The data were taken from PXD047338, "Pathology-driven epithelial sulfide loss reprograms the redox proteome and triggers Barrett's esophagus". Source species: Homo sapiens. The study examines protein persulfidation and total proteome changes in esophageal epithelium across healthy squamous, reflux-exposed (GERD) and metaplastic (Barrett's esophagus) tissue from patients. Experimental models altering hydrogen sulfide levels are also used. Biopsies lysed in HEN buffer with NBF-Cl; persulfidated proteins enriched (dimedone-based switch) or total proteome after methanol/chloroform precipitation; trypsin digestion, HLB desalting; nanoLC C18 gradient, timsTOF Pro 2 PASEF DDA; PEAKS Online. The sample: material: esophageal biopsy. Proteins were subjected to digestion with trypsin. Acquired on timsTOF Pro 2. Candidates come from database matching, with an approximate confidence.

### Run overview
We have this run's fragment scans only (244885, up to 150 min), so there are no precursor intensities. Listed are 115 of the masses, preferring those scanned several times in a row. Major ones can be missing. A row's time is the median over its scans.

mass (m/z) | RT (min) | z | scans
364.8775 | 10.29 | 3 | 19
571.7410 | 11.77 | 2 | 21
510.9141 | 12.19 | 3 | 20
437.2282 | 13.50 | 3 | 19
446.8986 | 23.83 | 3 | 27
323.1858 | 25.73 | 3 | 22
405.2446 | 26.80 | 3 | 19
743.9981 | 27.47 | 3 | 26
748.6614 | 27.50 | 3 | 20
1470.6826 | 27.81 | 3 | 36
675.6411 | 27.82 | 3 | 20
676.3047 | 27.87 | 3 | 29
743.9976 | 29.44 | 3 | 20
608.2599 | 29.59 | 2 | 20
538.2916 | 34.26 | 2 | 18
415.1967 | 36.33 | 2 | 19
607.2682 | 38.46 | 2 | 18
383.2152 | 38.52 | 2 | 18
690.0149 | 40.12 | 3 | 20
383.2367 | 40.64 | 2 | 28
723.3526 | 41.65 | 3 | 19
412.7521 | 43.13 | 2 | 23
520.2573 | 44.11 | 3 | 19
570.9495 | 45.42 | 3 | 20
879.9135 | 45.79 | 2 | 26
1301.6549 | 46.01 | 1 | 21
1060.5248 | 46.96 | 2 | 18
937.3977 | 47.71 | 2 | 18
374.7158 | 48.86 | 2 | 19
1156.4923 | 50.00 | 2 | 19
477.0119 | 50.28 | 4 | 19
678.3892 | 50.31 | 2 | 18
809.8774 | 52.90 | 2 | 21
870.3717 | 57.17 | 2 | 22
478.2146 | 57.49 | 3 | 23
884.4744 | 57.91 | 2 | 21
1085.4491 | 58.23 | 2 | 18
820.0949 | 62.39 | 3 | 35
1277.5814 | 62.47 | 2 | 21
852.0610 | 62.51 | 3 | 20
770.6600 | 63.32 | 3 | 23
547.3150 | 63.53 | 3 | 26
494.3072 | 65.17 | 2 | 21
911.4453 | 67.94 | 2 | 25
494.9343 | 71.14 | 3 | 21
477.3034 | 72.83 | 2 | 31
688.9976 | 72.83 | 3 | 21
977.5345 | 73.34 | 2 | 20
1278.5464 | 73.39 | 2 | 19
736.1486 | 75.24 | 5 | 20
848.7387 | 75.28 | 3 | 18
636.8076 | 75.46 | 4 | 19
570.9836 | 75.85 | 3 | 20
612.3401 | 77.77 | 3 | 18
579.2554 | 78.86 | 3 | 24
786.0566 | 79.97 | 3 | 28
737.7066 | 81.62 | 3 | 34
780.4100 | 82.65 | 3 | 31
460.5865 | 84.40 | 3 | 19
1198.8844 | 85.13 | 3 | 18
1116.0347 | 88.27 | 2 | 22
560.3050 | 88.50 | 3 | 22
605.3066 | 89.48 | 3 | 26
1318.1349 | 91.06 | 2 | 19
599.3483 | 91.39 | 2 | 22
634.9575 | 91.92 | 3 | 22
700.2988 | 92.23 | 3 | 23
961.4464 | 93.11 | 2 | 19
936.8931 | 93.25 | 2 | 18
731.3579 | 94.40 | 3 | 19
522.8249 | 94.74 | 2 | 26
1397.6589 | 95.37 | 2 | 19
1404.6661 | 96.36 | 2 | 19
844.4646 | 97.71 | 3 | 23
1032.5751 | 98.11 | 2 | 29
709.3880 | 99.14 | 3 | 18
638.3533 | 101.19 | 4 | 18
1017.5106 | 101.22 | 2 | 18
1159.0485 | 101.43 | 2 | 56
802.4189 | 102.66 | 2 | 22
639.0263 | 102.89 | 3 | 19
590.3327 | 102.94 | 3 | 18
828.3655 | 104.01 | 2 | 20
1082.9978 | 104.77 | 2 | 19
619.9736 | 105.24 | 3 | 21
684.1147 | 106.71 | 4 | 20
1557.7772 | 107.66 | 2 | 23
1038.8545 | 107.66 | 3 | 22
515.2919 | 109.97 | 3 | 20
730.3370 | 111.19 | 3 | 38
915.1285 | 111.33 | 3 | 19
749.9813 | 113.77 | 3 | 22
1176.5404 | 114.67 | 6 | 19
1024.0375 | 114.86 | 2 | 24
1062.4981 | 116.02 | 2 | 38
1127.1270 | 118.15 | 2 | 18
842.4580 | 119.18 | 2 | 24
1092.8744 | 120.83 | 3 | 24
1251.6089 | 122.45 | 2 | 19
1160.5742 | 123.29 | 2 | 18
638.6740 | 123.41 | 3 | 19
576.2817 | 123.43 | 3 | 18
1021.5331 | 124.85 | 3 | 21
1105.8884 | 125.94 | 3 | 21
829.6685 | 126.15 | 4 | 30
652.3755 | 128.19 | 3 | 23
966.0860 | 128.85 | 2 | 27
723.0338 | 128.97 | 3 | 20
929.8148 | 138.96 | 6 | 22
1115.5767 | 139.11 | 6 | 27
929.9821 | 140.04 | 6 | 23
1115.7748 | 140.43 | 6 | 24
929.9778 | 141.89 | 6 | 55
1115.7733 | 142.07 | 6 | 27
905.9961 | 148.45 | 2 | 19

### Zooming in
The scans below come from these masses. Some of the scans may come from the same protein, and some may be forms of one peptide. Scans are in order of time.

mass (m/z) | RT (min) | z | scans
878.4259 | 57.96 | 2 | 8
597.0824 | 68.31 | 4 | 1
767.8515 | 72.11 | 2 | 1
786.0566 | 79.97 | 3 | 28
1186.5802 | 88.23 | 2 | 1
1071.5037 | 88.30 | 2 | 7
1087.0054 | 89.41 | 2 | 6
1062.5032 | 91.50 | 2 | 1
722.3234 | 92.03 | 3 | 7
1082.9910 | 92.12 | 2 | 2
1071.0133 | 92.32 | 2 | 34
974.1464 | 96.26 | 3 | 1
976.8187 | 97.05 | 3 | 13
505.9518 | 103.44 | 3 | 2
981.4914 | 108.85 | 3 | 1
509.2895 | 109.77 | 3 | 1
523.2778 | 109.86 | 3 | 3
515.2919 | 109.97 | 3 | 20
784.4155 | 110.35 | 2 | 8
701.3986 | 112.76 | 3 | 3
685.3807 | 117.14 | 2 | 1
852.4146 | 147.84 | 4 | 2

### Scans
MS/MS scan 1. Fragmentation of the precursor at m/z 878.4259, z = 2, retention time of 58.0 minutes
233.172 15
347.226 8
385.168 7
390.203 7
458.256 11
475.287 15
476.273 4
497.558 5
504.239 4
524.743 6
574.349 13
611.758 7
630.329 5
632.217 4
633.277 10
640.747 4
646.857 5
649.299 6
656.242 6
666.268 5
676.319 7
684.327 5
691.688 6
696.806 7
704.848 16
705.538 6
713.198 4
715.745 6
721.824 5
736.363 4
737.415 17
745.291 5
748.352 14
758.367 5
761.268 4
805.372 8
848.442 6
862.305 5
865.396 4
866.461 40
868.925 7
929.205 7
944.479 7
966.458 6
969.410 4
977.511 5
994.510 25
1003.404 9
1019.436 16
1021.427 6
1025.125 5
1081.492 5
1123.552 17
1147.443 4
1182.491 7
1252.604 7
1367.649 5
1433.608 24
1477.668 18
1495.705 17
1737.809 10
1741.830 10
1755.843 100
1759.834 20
Fragment matches:
ion	m/z
y(3) +TVK	347.23
y(4) +Q	475.29
y(5) +V	574.35
y(6) +Y	737.42
y(7) +E	866.46
y(8) +Q	994.51
y(9) +E	1123.55
y(10) +E	1252.60
y(12) +EN	1495.71
y(12)^2	748.35
b(3) +FIE	390.20
b(4) +N	504.24
b(5) +E	633.28
b(8) +EQE	1019.44
b(9) +Y	1182.49
y(4)-17	458.26
y(7)-18	848.44
y(8)-17	977.51
y(12)-18	1477.67
b(6)-17	745.29
prec	1755.84
Candidate: FIENEEQEYVQTVK
Posterior probability: 99%
Protein: Annexin A1 (ANXA1, P04083)

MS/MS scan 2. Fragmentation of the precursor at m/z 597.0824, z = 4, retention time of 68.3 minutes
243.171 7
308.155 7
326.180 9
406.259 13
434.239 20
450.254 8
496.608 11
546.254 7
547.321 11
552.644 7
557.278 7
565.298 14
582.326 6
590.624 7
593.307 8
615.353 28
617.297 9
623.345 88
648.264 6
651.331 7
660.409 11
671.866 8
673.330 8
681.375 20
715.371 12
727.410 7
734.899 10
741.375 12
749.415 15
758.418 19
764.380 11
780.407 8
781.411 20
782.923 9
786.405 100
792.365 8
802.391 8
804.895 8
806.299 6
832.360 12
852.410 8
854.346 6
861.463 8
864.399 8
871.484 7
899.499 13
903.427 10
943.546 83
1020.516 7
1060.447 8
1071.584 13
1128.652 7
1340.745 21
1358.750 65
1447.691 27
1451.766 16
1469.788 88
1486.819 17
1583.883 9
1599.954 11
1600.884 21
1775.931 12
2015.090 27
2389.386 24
Fragment matches:
ion	m/z
y(8)	943.55
y(10) +GK	1128.65
y(11)^2 +T	615.35
y(12) +E	1358.75
y(13) +Q	1486.82
b(6)	623.35
b(7) +Y	786.41
b(8) +L	899.50
b(8)^2	450.25
y(12)-18	1340.75
y(13)-17	1469.79
y(13)-18^2	734.90
y(18)-18	2015.09
a(7)	758.42
KAAY internal	434.24
Candidate: [Gln->pyro-Glu]-QQIKAAYLQETGKPLDETLKK
Posterior probability: 90%
Protein: Annexin A1 (ANXA1, P04083)

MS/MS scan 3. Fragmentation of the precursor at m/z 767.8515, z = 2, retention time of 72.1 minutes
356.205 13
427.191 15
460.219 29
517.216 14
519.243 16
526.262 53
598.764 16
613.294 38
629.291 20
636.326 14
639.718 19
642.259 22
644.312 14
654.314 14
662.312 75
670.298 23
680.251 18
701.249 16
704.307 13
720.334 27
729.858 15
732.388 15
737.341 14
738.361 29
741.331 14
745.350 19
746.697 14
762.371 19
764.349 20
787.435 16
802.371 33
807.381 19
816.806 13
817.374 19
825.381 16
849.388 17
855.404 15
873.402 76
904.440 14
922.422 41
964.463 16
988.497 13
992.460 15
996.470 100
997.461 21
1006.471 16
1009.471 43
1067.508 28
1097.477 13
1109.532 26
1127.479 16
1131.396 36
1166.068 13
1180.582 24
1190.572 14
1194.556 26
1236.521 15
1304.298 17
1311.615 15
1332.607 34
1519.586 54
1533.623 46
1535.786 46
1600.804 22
Fragment matches:
ion	m/z
y(6)	662.31
y(7) +Y	825.38
y(8) +P	922.42
y(9) +S	1009.47
b(6)	427.19
b(7) +V	526.26
b(8) +S	613.29
b(10) +PY	873.40
b(14)	1332.61
y(6)-18	644.31
y(7)-18	807.38
b(10)-18	855.40
PTFN internal	460.22
PYPTFN internal	720.33
Candidate: GGPGSAVSPYPTFNPS
Posterior probability: 85%
Protein: Annexin A1 (ANXA1, P04083)

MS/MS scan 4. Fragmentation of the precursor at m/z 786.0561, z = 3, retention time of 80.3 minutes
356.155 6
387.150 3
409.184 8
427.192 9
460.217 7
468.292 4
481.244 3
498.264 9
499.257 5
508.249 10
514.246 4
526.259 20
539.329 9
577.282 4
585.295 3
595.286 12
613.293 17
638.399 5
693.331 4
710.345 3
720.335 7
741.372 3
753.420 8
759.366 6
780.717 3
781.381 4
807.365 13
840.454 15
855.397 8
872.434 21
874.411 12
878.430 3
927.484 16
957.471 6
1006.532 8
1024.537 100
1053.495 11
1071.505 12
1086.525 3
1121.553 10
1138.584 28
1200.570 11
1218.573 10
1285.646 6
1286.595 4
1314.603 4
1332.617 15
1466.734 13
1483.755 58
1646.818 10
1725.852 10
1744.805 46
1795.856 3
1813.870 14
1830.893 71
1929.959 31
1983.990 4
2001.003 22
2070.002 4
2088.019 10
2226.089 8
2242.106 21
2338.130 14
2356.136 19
Relative to scan 3, this peptide measures about 821.46 Da heavier. The peaks in common include scan 3's b(6), b(7), b(8) and b(14). Moved by the same mass: that scan's y(6) to 1483.76 (y(14) here), y(7) to 1646.82 (y(15) here), y(9) to 1830.89 (y(17) here).
Fragment matches:
ion	m/z
y(4)	468.29
y(5) +A	539.33
y(6) +V	638.40
y(7) +D	753.42
y(8) +S	840.45
y(9) +S	927.48
y(10) +P	1024.54
y(11) +N	1138.58
y(12) +F	1285.65
y(14) +PT	1483.76
y(15) +Y	1646.82
y(16)^2 +P	872.43
y(17) +S	1830.89
y(18) +V	1929.96
y(19) +A	2001.00
y(20) +S	2088.02
y(22) +PG	2242.11
y(22)^2	1121.55
b(5)	356.16
b(6) +A	427.19
b(7) +V	526.26
b(8) +S	613.29
b(9) +P	710.35
b(12) +YPT	1071.51
b(13) +F	1218.57
b(14) +N	1332.62
y(10)-18	1006.53
y(14)-17	1466.73
y(16)-18	1725.85
y(17)-17	1813.87
y(19)-17	1983.99
y(20)-18	2070.00
b(6)-18	409.18
b(7)-18	508.25
b(8)-18	595.29
b(10)-18	855.40
b(12)-18	1053.50
b(13)-18	1200.57
b(14)-18	1314.60
a(7)	498.26
a(8)	585.30
prec	2356.14
PSSD internal	387.15
PTFN internal	460.22
PYPTFN internal	720.34
Candidate: GGPGSAVSPYPTFNPSSDVAALHK
Posterior probability: 99%
Protein: Annexin A1 (ANXA1, P04083)

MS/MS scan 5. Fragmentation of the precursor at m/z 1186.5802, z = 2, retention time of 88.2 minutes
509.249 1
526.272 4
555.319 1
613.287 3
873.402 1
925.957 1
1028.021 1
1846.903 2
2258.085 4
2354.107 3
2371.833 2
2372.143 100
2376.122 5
Fragment matches:
ion	m/z
y(5)	555.32
y(22)	2258.09
b(8)	613.29
b(10) +PY	873.40
prec	2372.14
Candidate: GGPGSAVSPYPTFNPSSDVAALH[Oxidation]K
Posterior probability: 35%
Protein: Annexin A1 (ANXA1, P04083), if the peptide is right

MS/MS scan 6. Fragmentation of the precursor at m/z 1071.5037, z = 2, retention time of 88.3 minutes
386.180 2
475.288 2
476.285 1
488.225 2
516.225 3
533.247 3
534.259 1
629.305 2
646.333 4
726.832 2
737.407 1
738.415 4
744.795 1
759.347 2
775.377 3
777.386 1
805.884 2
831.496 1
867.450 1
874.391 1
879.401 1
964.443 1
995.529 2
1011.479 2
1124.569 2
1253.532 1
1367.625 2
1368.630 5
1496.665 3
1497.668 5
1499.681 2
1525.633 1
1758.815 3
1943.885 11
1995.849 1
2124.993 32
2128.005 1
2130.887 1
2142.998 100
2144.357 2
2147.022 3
Fragment matches:
ion	m/z
y(4)	475.29
y(6) +YV	737.41
y(11)	1367.63
y(12) +E	1496.67
b(3) +QAW	386.18
b(4) +F	533.25
b(5) +I	646.33
b(6) +E	775.38
b(4)-17	516.23
b(5)-17	629.31
Candidate: QAWFIEN[Deamidated]EEQEYVQTVK
Posterior probability: 55%
Not ruled out: QAWFIENEEQ[Deamidated]EYVQTVK, 20%
Protein: Annexin A1 (ANXA1, P04083), if the peptide is right

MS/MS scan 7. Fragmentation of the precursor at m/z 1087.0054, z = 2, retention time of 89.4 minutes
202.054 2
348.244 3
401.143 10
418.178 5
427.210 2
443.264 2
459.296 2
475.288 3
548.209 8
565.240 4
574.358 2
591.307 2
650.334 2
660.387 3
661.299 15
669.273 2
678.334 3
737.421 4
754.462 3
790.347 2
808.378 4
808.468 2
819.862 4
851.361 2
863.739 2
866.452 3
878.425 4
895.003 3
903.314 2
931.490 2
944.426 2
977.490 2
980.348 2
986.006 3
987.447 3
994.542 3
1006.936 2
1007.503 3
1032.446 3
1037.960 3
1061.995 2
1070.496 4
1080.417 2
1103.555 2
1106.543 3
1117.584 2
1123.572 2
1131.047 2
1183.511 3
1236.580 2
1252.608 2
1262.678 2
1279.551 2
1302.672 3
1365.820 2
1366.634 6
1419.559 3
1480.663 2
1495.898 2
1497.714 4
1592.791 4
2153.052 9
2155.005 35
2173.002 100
Relative to scan 1, the neutral mass is about 417.16 Da heavier. The peaks in common include scan 1's y(4), y(5), y(6), y(7), y(9) and y(10).
Fragment matches:
ion	m/z
y(4)	475.29
y(5) +V	574.36
y(6) +Y	737.42
y(7) +E	866.45
y(9) +EQ	1123.57
y(10) +E	1252.61
y(11) +N	1366.63
y(14)^2 +FIE	878.43
y(15)^2 +W[Dioxidation]	987.45
b(3) +QAW[Dioxidation]	418.18
b(4) +F	565.24
b(5) +I	678.33
y(8)-17	977.49
y(9)-17	1106.54
b(3)-17	401.14
b(4)-17	548.21
b(5)-17	661.30
b(6)-17	790.35
b(8)-18	1032.45
b(11)-17	1419.56
a(5)	650.33
prec	2173.00
Candidate: QAW[Dioxidation]FIENEEQEYVQTVK
Posterior probability: 90%
Protein: Annexin A1 (ANXA1, P04083)

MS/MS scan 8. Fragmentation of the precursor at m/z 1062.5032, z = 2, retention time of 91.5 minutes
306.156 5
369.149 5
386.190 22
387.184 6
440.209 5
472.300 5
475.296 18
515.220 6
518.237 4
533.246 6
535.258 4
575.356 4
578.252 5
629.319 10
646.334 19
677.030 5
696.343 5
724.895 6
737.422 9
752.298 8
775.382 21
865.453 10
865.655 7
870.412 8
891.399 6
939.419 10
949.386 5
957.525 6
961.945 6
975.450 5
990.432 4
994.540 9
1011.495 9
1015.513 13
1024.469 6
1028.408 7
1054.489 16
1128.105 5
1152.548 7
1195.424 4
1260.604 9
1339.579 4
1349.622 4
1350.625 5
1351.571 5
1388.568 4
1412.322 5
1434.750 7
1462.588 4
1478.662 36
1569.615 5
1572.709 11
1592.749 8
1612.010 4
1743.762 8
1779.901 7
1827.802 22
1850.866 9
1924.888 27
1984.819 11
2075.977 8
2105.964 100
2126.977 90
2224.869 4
Fragment matches:
ion	m/z
y(4)	475.30
y(6) +YV	737.42
y(8) +QE	994.54
y(11) +N[Ammonia-loss]EE	1349.62
y(12) +E	1478.66
y(15) +WFI	1924.89
b(3) +QAW	386.19
b(4) +F	533.25
b(5) +I	646.33
b(6) +E	775.38
b(3)-17	369.15
b(5)-17	629.32
y(11) iso1	1350.63
Candidate: QAWFIEN[Ammonia-loss]EEQEYVQTVK
Posterior probability: 60%
Not ruled out: QAWFIENEEQ[Ammonia-loss]EYVQTVK, 10%
Protein: Annexin A1 (ANXA1, P04083), if the peptide is right

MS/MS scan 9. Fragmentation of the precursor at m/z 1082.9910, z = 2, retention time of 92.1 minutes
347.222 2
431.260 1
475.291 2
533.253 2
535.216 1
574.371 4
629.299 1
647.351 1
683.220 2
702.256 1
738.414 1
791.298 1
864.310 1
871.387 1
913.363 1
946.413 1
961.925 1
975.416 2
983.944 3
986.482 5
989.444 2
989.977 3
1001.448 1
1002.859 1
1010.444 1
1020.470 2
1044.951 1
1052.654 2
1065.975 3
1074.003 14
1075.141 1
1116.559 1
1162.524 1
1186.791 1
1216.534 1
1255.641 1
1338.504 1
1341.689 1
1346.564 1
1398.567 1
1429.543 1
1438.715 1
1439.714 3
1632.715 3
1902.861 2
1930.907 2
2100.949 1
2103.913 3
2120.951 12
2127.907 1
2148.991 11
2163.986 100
Fragment matches:
ion	m/z
y(3) +TVK	347.22
y(4) +Q	475.29
y(13)	1632.72
b(4)	533.25
b(7) +IE[Cation:Al]N	913.36
y(16)-17^2	1010.44
b(5)-17	629.30
prec-18^2	1074.00
Candidate: QAWFIENEEQEYVQTVK and an aluminium ion in place of three protons (+23.958 Da), position not fixed by the fragments
Posterior probability: 40%
Protein: Annexin A1 (ANXA1, P04083), if the peptide is right

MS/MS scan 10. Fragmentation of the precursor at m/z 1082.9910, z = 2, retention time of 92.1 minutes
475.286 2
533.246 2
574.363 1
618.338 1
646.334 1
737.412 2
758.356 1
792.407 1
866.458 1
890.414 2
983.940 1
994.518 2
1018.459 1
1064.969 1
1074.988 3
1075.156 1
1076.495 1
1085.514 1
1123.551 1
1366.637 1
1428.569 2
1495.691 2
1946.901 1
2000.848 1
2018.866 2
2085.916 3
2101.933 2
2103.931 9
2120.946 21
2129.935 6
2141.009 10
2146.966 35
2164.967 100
Fragment matches:
ion	m/z
y(4)	475.29
y(5) +V	574.36
y(6) +Y	737.41
y(7) +E	866.46
y(8) +Q	994.52
y(9) +E	1123.55
y(14)^2	890.41
b(4)	533.25
b(5) +I	646.33
b(11)	1428.57
b(16)	2018.87
b(6)-17	758.36
b(16)-18	2000.85
a(5)	618.34
prec	2164.97
Candidate: QAWFIENEEQEYVQTVK, carrying an aluminium ion in place of three protons (+23.958 Da) at an undetermined site
Posterior probability: 40%
Protein: Annexin A1 (ANXA1, P04083), if the peptide is right

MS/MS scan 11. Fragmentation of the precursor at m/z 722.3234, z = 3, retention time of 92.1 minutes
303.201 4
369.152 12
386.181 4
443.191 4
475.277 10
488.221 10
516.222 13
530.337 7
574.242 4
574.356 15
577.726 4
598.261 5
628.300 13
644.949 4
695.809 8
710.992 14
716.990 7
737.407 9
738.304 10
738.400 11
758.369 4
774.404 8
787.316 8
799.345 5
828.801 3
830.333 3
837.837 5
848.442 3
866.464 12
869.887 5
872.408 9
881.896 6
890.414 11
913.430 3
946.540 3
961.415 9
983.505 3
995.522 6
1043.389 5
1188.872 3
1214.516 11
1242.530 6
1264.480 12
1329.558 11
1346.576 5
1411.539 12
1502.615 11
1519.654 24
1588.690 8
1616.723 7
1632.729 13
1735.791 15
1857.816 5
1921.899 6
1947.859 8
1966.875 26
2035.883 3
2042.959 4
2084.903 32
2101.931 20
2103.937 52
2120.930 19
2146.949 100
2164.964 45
Fragment matches:
ion	m/z
y(5)	574.36
y(6) +Y	737.41
y(7) +E	866.46
y(12)	1519.65
y(13) +I	1632.73
y(14)^2 +F	890.41
b(3) +QAW	386.18
b(6) +FIE[Cation:Al]	799.35
y(7)-18	848.44
y(12)-17	1502.62
y(14)-17^2	881.90
y(15)-18	1947.86
b(3)-17	369.15
b(4)-17	516.22
b(11)-17	1411.54
Candidate: QAWFIENEEQEYVQTVK and an aluminium ion in place of three protons (+23.958 Da), position not fixed by the fragments
Posterior probability: 40%
Protein: Annexin A1 (ANXA1, P04083), if the peptide is right

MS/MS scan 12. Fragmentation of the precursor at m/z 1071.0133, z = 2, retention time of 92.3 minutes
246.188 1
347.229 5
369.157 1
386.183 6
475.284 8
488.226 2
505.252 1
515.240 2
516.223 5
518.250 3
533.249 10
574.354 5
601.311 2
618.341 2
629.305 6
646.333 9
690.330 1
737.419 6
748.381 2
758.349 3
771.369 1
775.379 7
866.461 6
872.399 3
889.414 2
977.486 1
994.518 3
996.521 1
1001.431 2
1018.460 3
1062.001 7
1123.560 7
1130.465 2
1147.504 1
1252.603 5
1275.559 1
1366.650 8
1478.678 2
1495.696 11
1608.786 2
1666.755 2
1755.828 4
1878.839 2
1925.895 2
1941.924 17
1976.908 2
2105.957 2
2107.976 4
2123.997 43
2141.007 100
Against scan 7, this peptide measures about 31.98 Da lighter. Shared peaks include that scan's y(4), y(5), y(6), y(7), y(9), y(10) and y(11). Shifted by that mass: that scan's b(4) to 533.25.
Fragment matches:
ion	m/z
y(3) +TVK	347.23
y(4) +Q	475.28
y(5) +V	574.35
y(6) +Y	737.42
y(7) +E	866.46
y(8) +Q	994.52
y(9) +E	1123.56
y(10) +E	1252.60
y(11) +N	1366.65
y(12) +E	1495.70
y(13) +I	1608.79
y(14) +F	1755.83
y(15) +W	1941.92
b(3) +QAW	386.18
b(4) +F	533.25
b(5) +I	646.33
b(6) +E	775.38
b(7) +N	889.41
b(8) +E	1018.46
b(9) +E	1147.50
b(10) +Q	1275.56
b(13) +EYV	1666.76
y(8)-17	977.49
y(12)-17	1478.68
b(3)-17	369.16
b(4)-18	515.24
b(4)-17	516.22
b(5)-17	629.31
b(6)-17	758.35
b(7)-17	872.40
b(8)-17	1001.43
b(9)-17	1130.47
b(15)-17	1878.84
b(16)-18	1976.91
a(4)	505.25
a(5)	618.34
prec-18^2	1062.00
prec	2141.01
Candidate: QAWFIENEEQEYVQTVK
Posterior probability: 99%
Protein: Annexin A1 (ANXA1, P04083)

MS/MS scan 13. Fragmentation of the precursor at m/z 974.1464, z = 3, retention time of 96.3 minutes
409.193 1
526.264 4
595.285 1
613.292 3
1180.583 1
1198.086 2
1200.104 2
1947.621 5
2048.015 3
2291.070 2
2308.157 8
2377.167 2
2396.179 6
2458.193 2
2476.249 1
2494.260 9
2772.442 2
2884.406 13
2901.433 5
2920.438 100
Fragment matches:
ion	m/z
y(19)	2048.02
y(21) +PY	2308.16
y(22)^2 +S	1198.09
y(23) +V	2494.26
b(7)	526.26
b(8) +S	613.29
b(24)^2	1180.58
y(22)-18	2377.17
y(23)-18	2476.25
b(8)-18	595.29
prec	2920.44
Candidate: GGPGSAVSPYPTFNPSSDVAALHKAIMVK plus a sodium ion in place of a proton (+21.982 Da), site not determined
Posterior probability: 40%
Protein: Annexin A1 (ANXA1, P04083), if the peptide is right

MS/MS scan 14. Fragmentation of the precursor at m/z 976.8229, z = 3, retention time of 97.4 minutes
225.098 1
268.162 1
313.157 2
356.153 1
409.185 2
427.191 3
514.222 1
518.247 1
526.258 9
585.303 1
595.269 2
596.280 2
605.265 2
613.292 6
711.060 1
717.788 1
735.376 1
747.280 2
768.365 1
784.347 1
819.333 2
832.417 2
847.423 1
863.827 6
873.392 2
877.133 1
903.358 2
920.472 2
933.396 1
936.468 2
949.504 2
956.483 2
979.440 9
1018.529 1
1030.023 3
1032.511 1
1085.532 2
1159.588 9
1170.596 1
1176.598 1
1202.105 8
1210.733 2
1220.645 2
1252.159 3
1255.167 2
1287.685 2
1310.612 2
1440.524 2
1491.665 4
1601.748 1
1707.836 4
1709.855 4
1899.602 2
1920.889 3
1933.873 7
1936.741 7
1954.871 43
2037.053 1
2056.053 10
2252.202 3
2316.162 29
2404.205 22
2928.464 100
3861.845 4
Fragment matches:
ion	m/z
y(11)	1210.73
y(19)	2056.05
y(21) +PY	2316.16
y(22)^2 +S	1202.11
b(5)	356.15
b(6) +A	427.19
b(7) +V	526.26
b(8) +S	613.29
b(10) +PY	873.39
b(24)^2	1176.60
y(17)-18^2	920.47
y(21)-64	2252.20
b(6)-18	409.19
b(8)-18	595.27
prec	2928.46
Candidate: GGPGSAVSPYPTFNPSSDVAALHK[Methyl]AIM[Oxidation]VK
Posterior probability: 30%
Protein: Annexin A1 (ANXA1, P04083), if the peptide is right

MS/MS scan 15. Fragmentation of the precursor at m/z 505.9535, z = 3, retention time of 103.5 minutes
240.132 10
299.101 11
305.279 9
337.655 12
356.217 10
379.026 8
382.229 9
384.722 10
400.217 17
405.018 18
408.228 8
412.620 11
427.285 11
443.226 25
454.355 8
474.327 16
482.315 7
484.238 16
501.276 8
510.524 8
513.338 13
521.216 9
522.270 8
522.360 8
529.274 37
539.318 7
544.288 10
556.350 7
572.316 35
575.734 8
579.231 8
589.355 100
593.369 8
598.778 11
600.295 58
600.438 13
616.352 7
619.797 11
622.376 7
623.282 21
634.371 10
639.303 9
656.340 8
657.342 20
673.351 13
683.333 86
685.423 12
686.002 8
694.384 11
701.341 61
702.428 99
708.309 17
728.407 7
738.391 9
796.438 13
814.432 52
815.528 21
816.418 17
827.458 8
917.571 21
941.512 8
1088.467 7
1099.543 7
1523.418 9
Fragment matches:
ion	m/z
y(4)	474.33
y(5) +D	589.36
y(6) +I	702.43
y(7) +I	815.53
y(11)^2	616.35
y(13)^2 +GV	694.38
b(4)	400.22
b(6) +EA	600.30
b(7) +T	701.34
b(8) +I	814.43
y(6)-17	685.42
b(7)-18	683.33
a(7)	673.35
Candidate: KGVDEATIIDILTK
Posterior probability: 99%
Protein: Annexin A1 (ANXA1, P04083)

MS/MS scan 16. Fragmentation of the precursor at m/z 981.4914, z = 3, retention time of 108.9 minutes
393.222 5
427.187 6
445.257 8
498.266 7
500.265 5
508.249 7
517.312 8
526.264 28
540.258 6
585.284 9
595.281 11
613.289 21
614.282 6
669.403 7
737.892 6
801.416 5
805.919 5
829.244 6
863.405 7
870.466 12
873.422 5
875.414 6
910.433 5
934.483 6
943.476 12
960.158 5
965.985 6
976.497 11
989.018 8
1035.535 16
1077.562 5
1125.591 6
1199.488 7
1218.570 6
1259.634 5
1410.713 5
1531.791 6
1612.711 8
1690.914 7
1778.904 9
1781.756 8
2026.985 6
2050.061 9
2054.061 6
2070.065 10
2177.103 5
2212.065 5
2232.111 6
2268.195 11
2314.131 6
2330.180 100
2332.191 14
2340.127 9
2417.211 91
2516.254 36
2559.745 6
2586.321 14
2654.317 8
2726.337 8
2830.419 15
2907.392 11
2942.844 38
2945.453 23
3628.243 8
Fragment matches:
ion	m/z
y(3) +M[Oxidation]VK	393.22
y(15)^2	805.92
y(19)	2070.07
y(19)^2	1035.54
y(21) +PY	2330.18
y(22) +S	2417.21
y(23) +V	2516.25
y(27)^3	943.48
b(6)	427.19
b(7) +V	526.26
b(8) +S	613.29
b(10) +PY	873.42
b(13) +PTF	1218.57
b(7)-18	508.25
b(8)-18	595.28
a(7)	498.27
prec-64^3	960.16
Candidate: GGPGSAVSPYPTFNPSSDVAALHK[Formyl]AIM[Oxidation]VK
Posterior probability: 30%
Protein: Annexin A1 (ANXA1, P04083), if the peptide is right

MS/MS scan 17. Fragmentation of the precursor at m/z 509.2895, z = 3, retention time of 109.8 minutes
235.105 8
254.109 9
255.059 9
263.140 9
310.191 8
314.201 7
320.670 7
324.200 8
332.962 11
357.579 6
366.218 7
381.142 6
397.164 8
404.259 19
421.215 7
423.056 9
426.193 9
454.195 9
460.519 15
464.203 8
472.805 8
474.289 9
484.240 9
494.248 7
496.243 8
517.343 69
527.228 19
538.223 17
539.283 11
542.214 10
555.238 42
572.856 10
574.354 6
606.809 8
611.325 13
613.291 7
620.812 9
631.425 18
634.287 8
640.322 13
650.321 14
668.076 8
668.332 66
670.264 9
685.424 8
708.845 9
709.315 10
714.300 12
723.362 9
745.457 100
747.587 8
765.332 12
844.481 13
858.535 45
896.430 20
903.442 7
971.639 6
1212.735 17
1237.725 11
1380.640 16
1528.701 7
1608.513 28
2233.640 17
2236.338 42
Fragment matches:
ion	m/z
y(3) +TKR	404.26
y(4) +L	517.34
y(6) +DI	745.46
y(7) +I	858.54
y(8) +I	971.64
b(3) +GVD[Dehydrated]	254.11
b(5) +EA	454.20
b(6) +T	555.24
b(7) +I	668.33
b(9) +ID	896.43
b(7)-18	650.32
a(5)	426.19
a(7)	640.32
Candidate: GVD[Dehydrated]EATIIDILTKR
Posterior probability: 55%
Not ruled out: GVDE[Dehydrated]ATIIDILTKR, 15%; GVDEAT[Dehydrated]IIDILTKR, 15%
Protein: Annexin A1 (ANXA1, P04083)

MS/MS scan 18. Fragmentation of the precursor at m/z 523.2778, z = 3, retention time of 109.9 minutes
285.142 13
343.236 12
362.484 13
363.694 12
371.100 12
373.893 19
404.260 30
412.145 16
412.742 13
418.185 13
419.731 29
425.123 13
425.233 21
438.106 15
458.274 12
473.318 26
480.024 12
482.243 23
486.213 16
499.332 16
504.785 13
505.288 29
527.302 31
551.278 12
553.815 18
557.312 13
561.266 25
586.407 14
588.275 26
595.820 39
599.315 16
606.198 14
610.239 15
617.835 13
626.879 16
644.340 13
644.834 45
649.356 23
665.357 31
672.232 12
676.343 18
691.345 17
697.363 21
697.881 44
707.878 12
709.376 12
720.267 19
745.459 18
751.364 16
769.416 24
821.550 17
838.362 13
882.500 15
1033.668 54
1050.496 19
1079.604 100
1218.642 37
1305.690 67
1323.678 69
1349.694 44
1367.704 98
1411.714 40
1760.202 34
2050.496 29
Fragment matches:
ion	m/z
y(3) +TKR	404.26
y(6) +DIL	745.46
y(12)	1411.71
b(4)	425.12
b(13)^2	697.36
y(4)-18	499.33
Candidate: GVDEATIIDILTKR + an aluminium ion in place of three protons (+23.958 Da) (site open)
Posterior probability: 25%
Protein: Annexin A1 (ANXA1, P04083), if the peptide is right

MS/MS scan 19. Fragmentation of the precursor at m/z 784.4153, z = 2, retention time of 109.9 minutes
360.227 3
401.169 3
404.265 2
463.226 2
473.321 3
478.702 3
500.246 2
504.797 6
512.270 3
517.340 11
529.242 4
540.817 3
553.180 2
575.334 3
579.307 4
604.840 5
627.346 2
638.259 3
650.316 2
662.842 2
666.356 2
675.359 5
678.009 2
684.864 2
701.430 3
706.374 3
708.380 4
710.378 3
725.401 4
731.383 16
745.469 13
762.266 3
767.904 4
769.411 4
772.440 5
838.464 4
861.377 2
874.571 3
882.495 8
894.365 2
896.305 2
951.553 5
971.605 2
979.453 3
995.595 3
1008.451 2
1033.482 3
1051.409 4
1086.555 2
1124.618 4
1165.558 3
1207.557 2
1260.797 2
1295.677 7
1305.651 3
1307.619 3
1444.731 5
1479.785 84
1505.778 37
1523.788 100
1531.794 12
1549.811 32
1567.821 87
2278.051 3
Fragment matches:
ion	m/z
y(3) +TKR	404.27
y(4) +L	517.34
y(6) +D[Cation:Al]I	769.41
y(7) +I	882.50
y(8) +I	995.60
y(12)^2	706.37
b(4)	401.17
y(10)-18^2	575.33
b(10)-18	1033.48
prec	1567.82
Candidate: GVDEATIIDILTKR with an aluminium ion in place of three protons (+23.958 Da); the site is not settled
Posterior probability: 40%
Protein: Annexin A1 (ANXA1, P04083), if the peptide is right

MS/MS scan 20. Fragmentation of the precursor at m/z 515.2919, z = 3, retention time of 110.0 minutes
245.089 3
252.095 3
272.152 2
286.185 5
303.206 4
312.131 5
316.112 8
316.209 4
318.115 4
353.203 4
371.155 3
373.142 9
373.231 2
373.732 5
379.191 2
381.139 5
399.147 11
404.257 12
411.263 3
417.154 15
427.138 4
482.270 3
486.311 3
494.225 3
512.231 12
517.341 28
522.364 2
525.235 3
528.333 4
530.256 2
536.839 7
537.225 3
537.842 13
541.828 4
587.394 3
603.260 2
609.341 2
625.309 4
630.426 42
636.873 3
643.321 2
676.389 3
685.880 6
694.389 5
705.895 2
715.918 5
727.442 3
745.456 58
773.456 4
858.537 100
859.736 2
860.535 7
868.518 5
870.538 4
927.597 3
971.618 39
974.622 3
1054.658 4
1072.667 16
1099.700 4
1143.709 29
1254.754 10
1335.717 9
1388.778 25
Fragment matches:
ion	m/z
y(3) +TKR	404.26
y(4) +L	517.34
y(5) +I	630.43
y(6) +D	745.46
y(6)^2	373.23
y(7) +I	858.54
y(8) +I	971.62
y(8)^2	486.31
y(9) +T	1072.67
y(9)^2	536.84
y(10) +A	1143.71
y(11)^2 +E	636.87
y(12)^2 +D	694.39
y(2)-17	286.19
y(6)-18	727.44
y(9)-18	1054.66
y(9)-17^2	528.33
y(11)-18	1254.75
y(12)-17^2	685.88
DEA internal	316.11
Candidate: GVDEATIIDILTKR
Posterior probability: 99%
Protein: Annexin A1 (ANXA1, P04083)

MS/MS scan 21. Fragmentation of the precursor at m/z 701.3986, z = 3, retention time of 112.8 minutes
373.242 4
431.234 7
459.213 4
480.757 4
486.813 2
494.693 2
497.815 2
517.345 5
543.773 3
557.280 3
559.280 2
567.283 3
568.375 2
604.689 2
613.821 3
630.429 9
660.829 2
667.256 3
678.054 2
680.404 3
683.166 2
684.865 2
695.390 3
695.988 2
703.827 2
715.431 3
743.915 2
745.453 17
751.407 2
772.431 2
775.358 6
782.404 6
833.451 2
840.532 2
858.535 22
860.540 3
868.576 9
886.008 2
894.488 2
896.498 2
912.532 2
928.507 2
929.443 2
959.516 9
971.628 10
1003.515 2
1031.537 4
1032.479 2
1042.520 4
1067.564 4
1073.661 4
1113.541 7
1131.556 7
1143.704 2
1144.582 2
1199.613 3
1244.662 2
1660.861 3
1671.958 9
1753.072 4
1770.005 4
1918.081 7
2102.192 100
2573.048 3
Relative to scan 20, the neutral mass is about 558.32 Da heavier. The peaks in common include that scan's y(4), y(5), y(6), y(7), y(8) and y(10).
Fragment matches:
ion	m/z
y(4)	517.35
y(5) +I	630.43
y(6) +D	745.45
y(7) +I	858.54
y(8) +I	971.63
y(10) +AT	1143.70
y(13)^2 +VDE	743.92
y(14)^2 +G	772.43
y(15) +K	1671.96
y(16)^2 +V	886.01
y(17) +M[Oxidation]	1918.08
b(4)	431.23
b(7) +KGV	715.43
b(11)	1131.56
b(12) +I	1244.66
y(7)-18	840.53
b(11)-64	1067.56
b(11)-18	1113.54
b(11)-18^2	557.28
b(12)-18^2	613.82
prec-18^3	695.39
prec	2102.19
Candidate: AIM[Oxidation]VKGVDEATIIDILTKR
Posterior probability: 99%
Protein: Annexin A1 (ANXA1, P04083)

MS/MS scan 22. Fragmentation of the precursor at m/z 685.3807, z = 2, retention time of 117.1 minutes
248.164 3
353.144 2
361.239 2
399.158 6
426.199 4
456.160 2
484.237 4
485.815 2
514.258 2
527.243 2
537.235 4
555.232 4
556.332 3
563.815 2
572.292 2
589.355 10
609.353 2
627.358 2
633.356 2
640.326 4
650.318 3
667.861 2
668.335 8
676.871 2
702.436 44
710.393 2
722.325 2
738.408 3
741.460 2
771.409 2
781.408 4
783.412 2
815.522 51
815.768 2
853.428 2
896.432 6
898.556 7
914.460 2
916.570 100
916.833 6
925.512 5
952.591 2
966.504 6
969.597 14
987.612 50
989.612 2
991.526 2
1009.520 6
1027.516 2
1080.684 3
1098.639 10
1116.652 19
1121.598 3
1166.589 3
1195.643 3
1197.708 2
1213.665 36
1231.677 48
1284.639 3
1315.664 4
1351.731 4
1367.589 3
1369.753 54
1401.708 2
Fragment matches: none made
Candidate: none found

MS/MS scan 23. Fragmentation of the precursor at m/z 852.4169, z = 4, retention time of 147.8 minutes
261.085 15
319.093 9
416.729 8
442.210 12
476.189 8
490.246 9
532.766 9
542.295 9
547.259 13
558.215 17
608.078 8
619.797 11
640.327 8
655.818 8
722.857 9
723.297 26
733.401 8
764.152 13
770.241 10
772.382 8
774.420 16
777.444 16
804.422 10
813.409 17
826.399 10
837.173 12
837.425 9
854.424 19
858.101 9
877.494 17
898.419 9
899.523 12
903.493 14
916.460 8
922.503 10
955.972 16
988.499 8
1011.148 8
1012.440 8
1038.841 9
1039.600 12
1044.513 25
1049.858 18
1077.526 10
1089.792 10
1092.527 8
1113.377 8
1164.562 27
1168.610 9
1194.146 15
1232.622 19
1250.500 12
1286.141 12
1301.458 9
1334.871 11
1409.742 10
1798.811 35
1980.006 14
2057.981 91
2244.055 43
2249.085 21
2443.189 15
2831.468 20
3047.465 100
Fragment matches:
ion	m/z
y(7)	777.44
y(10) +EYV	1168.61
y(16)^2	955.97
y(17) +F	2057.98
y(18) +W	2244.06
y(19)^3 +A	772.38
y(20) +Q	2443.19
y(21)^2 +K	1286.14
y(23) +FL	2831.47
y(25) +SE	3047.47
b(6)	723.30
b(9) +LKQ	1092.53
y(11)-17^2	640.33
y(14)-17^2	826.40
b(5)-18	558.22
Candidate: [Acetyl]-AM[Oxidation]VSEFLKQAWFIENEEQEYVQTVKSSK
Posterior probability: 90%
Protein: Annexin A1 (ANXA1, P04083)

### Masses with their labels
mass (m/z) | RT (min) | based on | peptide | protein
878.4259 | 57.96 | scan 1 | FIENEEQEYVQTVK | ANXA1
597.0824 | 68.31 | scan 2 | [Gln->pyro-Glu]-QQIKAAYLQETGKPLDETLKK | ANXA1
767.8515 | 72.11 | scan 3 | GGPGSAVSPYPTFNPS | ANXA1
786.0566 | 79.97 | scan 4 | GGPGSAVSPYPTFNPSSDVAALHK | ANXA1
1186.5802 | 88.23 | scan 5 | GGPGSAVSPYPTFNPSSDVAALH[Oxidation]K (only a guess) | ANXA1, if the peptide is right
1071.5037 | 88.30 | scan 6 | QAWFIEN[Deamidated]EEQEYVQTVK (uncertain) | ANXA1, if the peptide is right
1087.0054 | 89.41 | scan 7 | QAW[Dioxidation]FIENEEQEYVQTVK | ANXA1
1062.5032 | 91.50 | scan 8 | QAWFIEN[Ammonia-loss]EEQEYVQTVK (uncertain) | ANXA1, if the peptide is right
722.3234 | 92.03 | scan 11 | QAWFIENEEQEYVQTVK with an aluminium ion in place of three protons (+23.958 Da) (unlocalised) (only a guess) | ANXA1, if the peptide is right
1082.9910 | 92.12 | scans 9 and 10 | QAWFIENEEQEYVQTVK plus an aluminium ion in place of three protons (+23.958 Da), site not determined (only a guess) | ANXA1, if the peptide is right
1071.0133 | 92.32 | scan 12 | QAWFIENEEQEYVQTVK | ANXA1
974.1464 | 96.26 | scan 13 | GGPGSAVSPYPTFNPSSDVAALHKAIMVK with a sodium ion in place of a proton (+21.982 Da) (unlocalised) (only a guess) | ANXA1, if the peptide is right
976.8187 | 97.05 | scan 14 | GGPGSAVSPYPTFNPSSDVAALHK[Methyl]AIM[Oxidation]VK (only a guess) | ANXA1, if the peptide is right
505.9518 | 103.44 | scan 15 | KGVDEATIIDILTK | ANXA1
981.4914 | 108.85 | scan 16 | GGPGSAVSPYPTFNPSSDVAALHK[Formyl]AIM[Oxidation]VK (only a guess) | ANXA1, if the peptide is right
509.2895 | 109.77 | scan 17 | GVD[Dehydrated]EATIIDILTKR (site uncertain) | ANXA1
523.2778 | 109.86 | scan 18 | GVDEATIIDILTKR and an aluminium ion in place of three protons (+23.958 Da), position not fixed by the fragments (only a guess) | ANXA1, if the peptide is right
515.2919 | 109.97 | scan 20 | GVDEATIIDILTKR | ANXA1
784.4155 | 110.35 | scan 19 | GVDEATIIDILTKR and an aluminium ion in place of three protons (+23.958 Da), position not fixed by the fragments (only a guess) | ANXA1, if the peptide is right
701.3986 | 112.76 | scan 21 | AIM[Oxidation]VKGVDEATIIDILTKR | ANXA1
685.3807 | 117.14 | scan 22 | not assigned | -
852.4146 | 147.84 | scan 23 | [Acetyl]-AM[Oxidation]VSEFLKQAWFIENEEQEYVQTVKSSK | ANXA1

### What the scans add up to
- Scans 1, 2, 3, 4, 7, 12, 15, 17, 20, 21 and 23: 9 peptides of Annexin A1 (ANXA1, P04083). These scans cover residues 2-72 and 78-98 of its 346 residues. Scans 5, 6, 8, 9, 10, 11, 13, 14, 16, 18 and 19 may belong here too.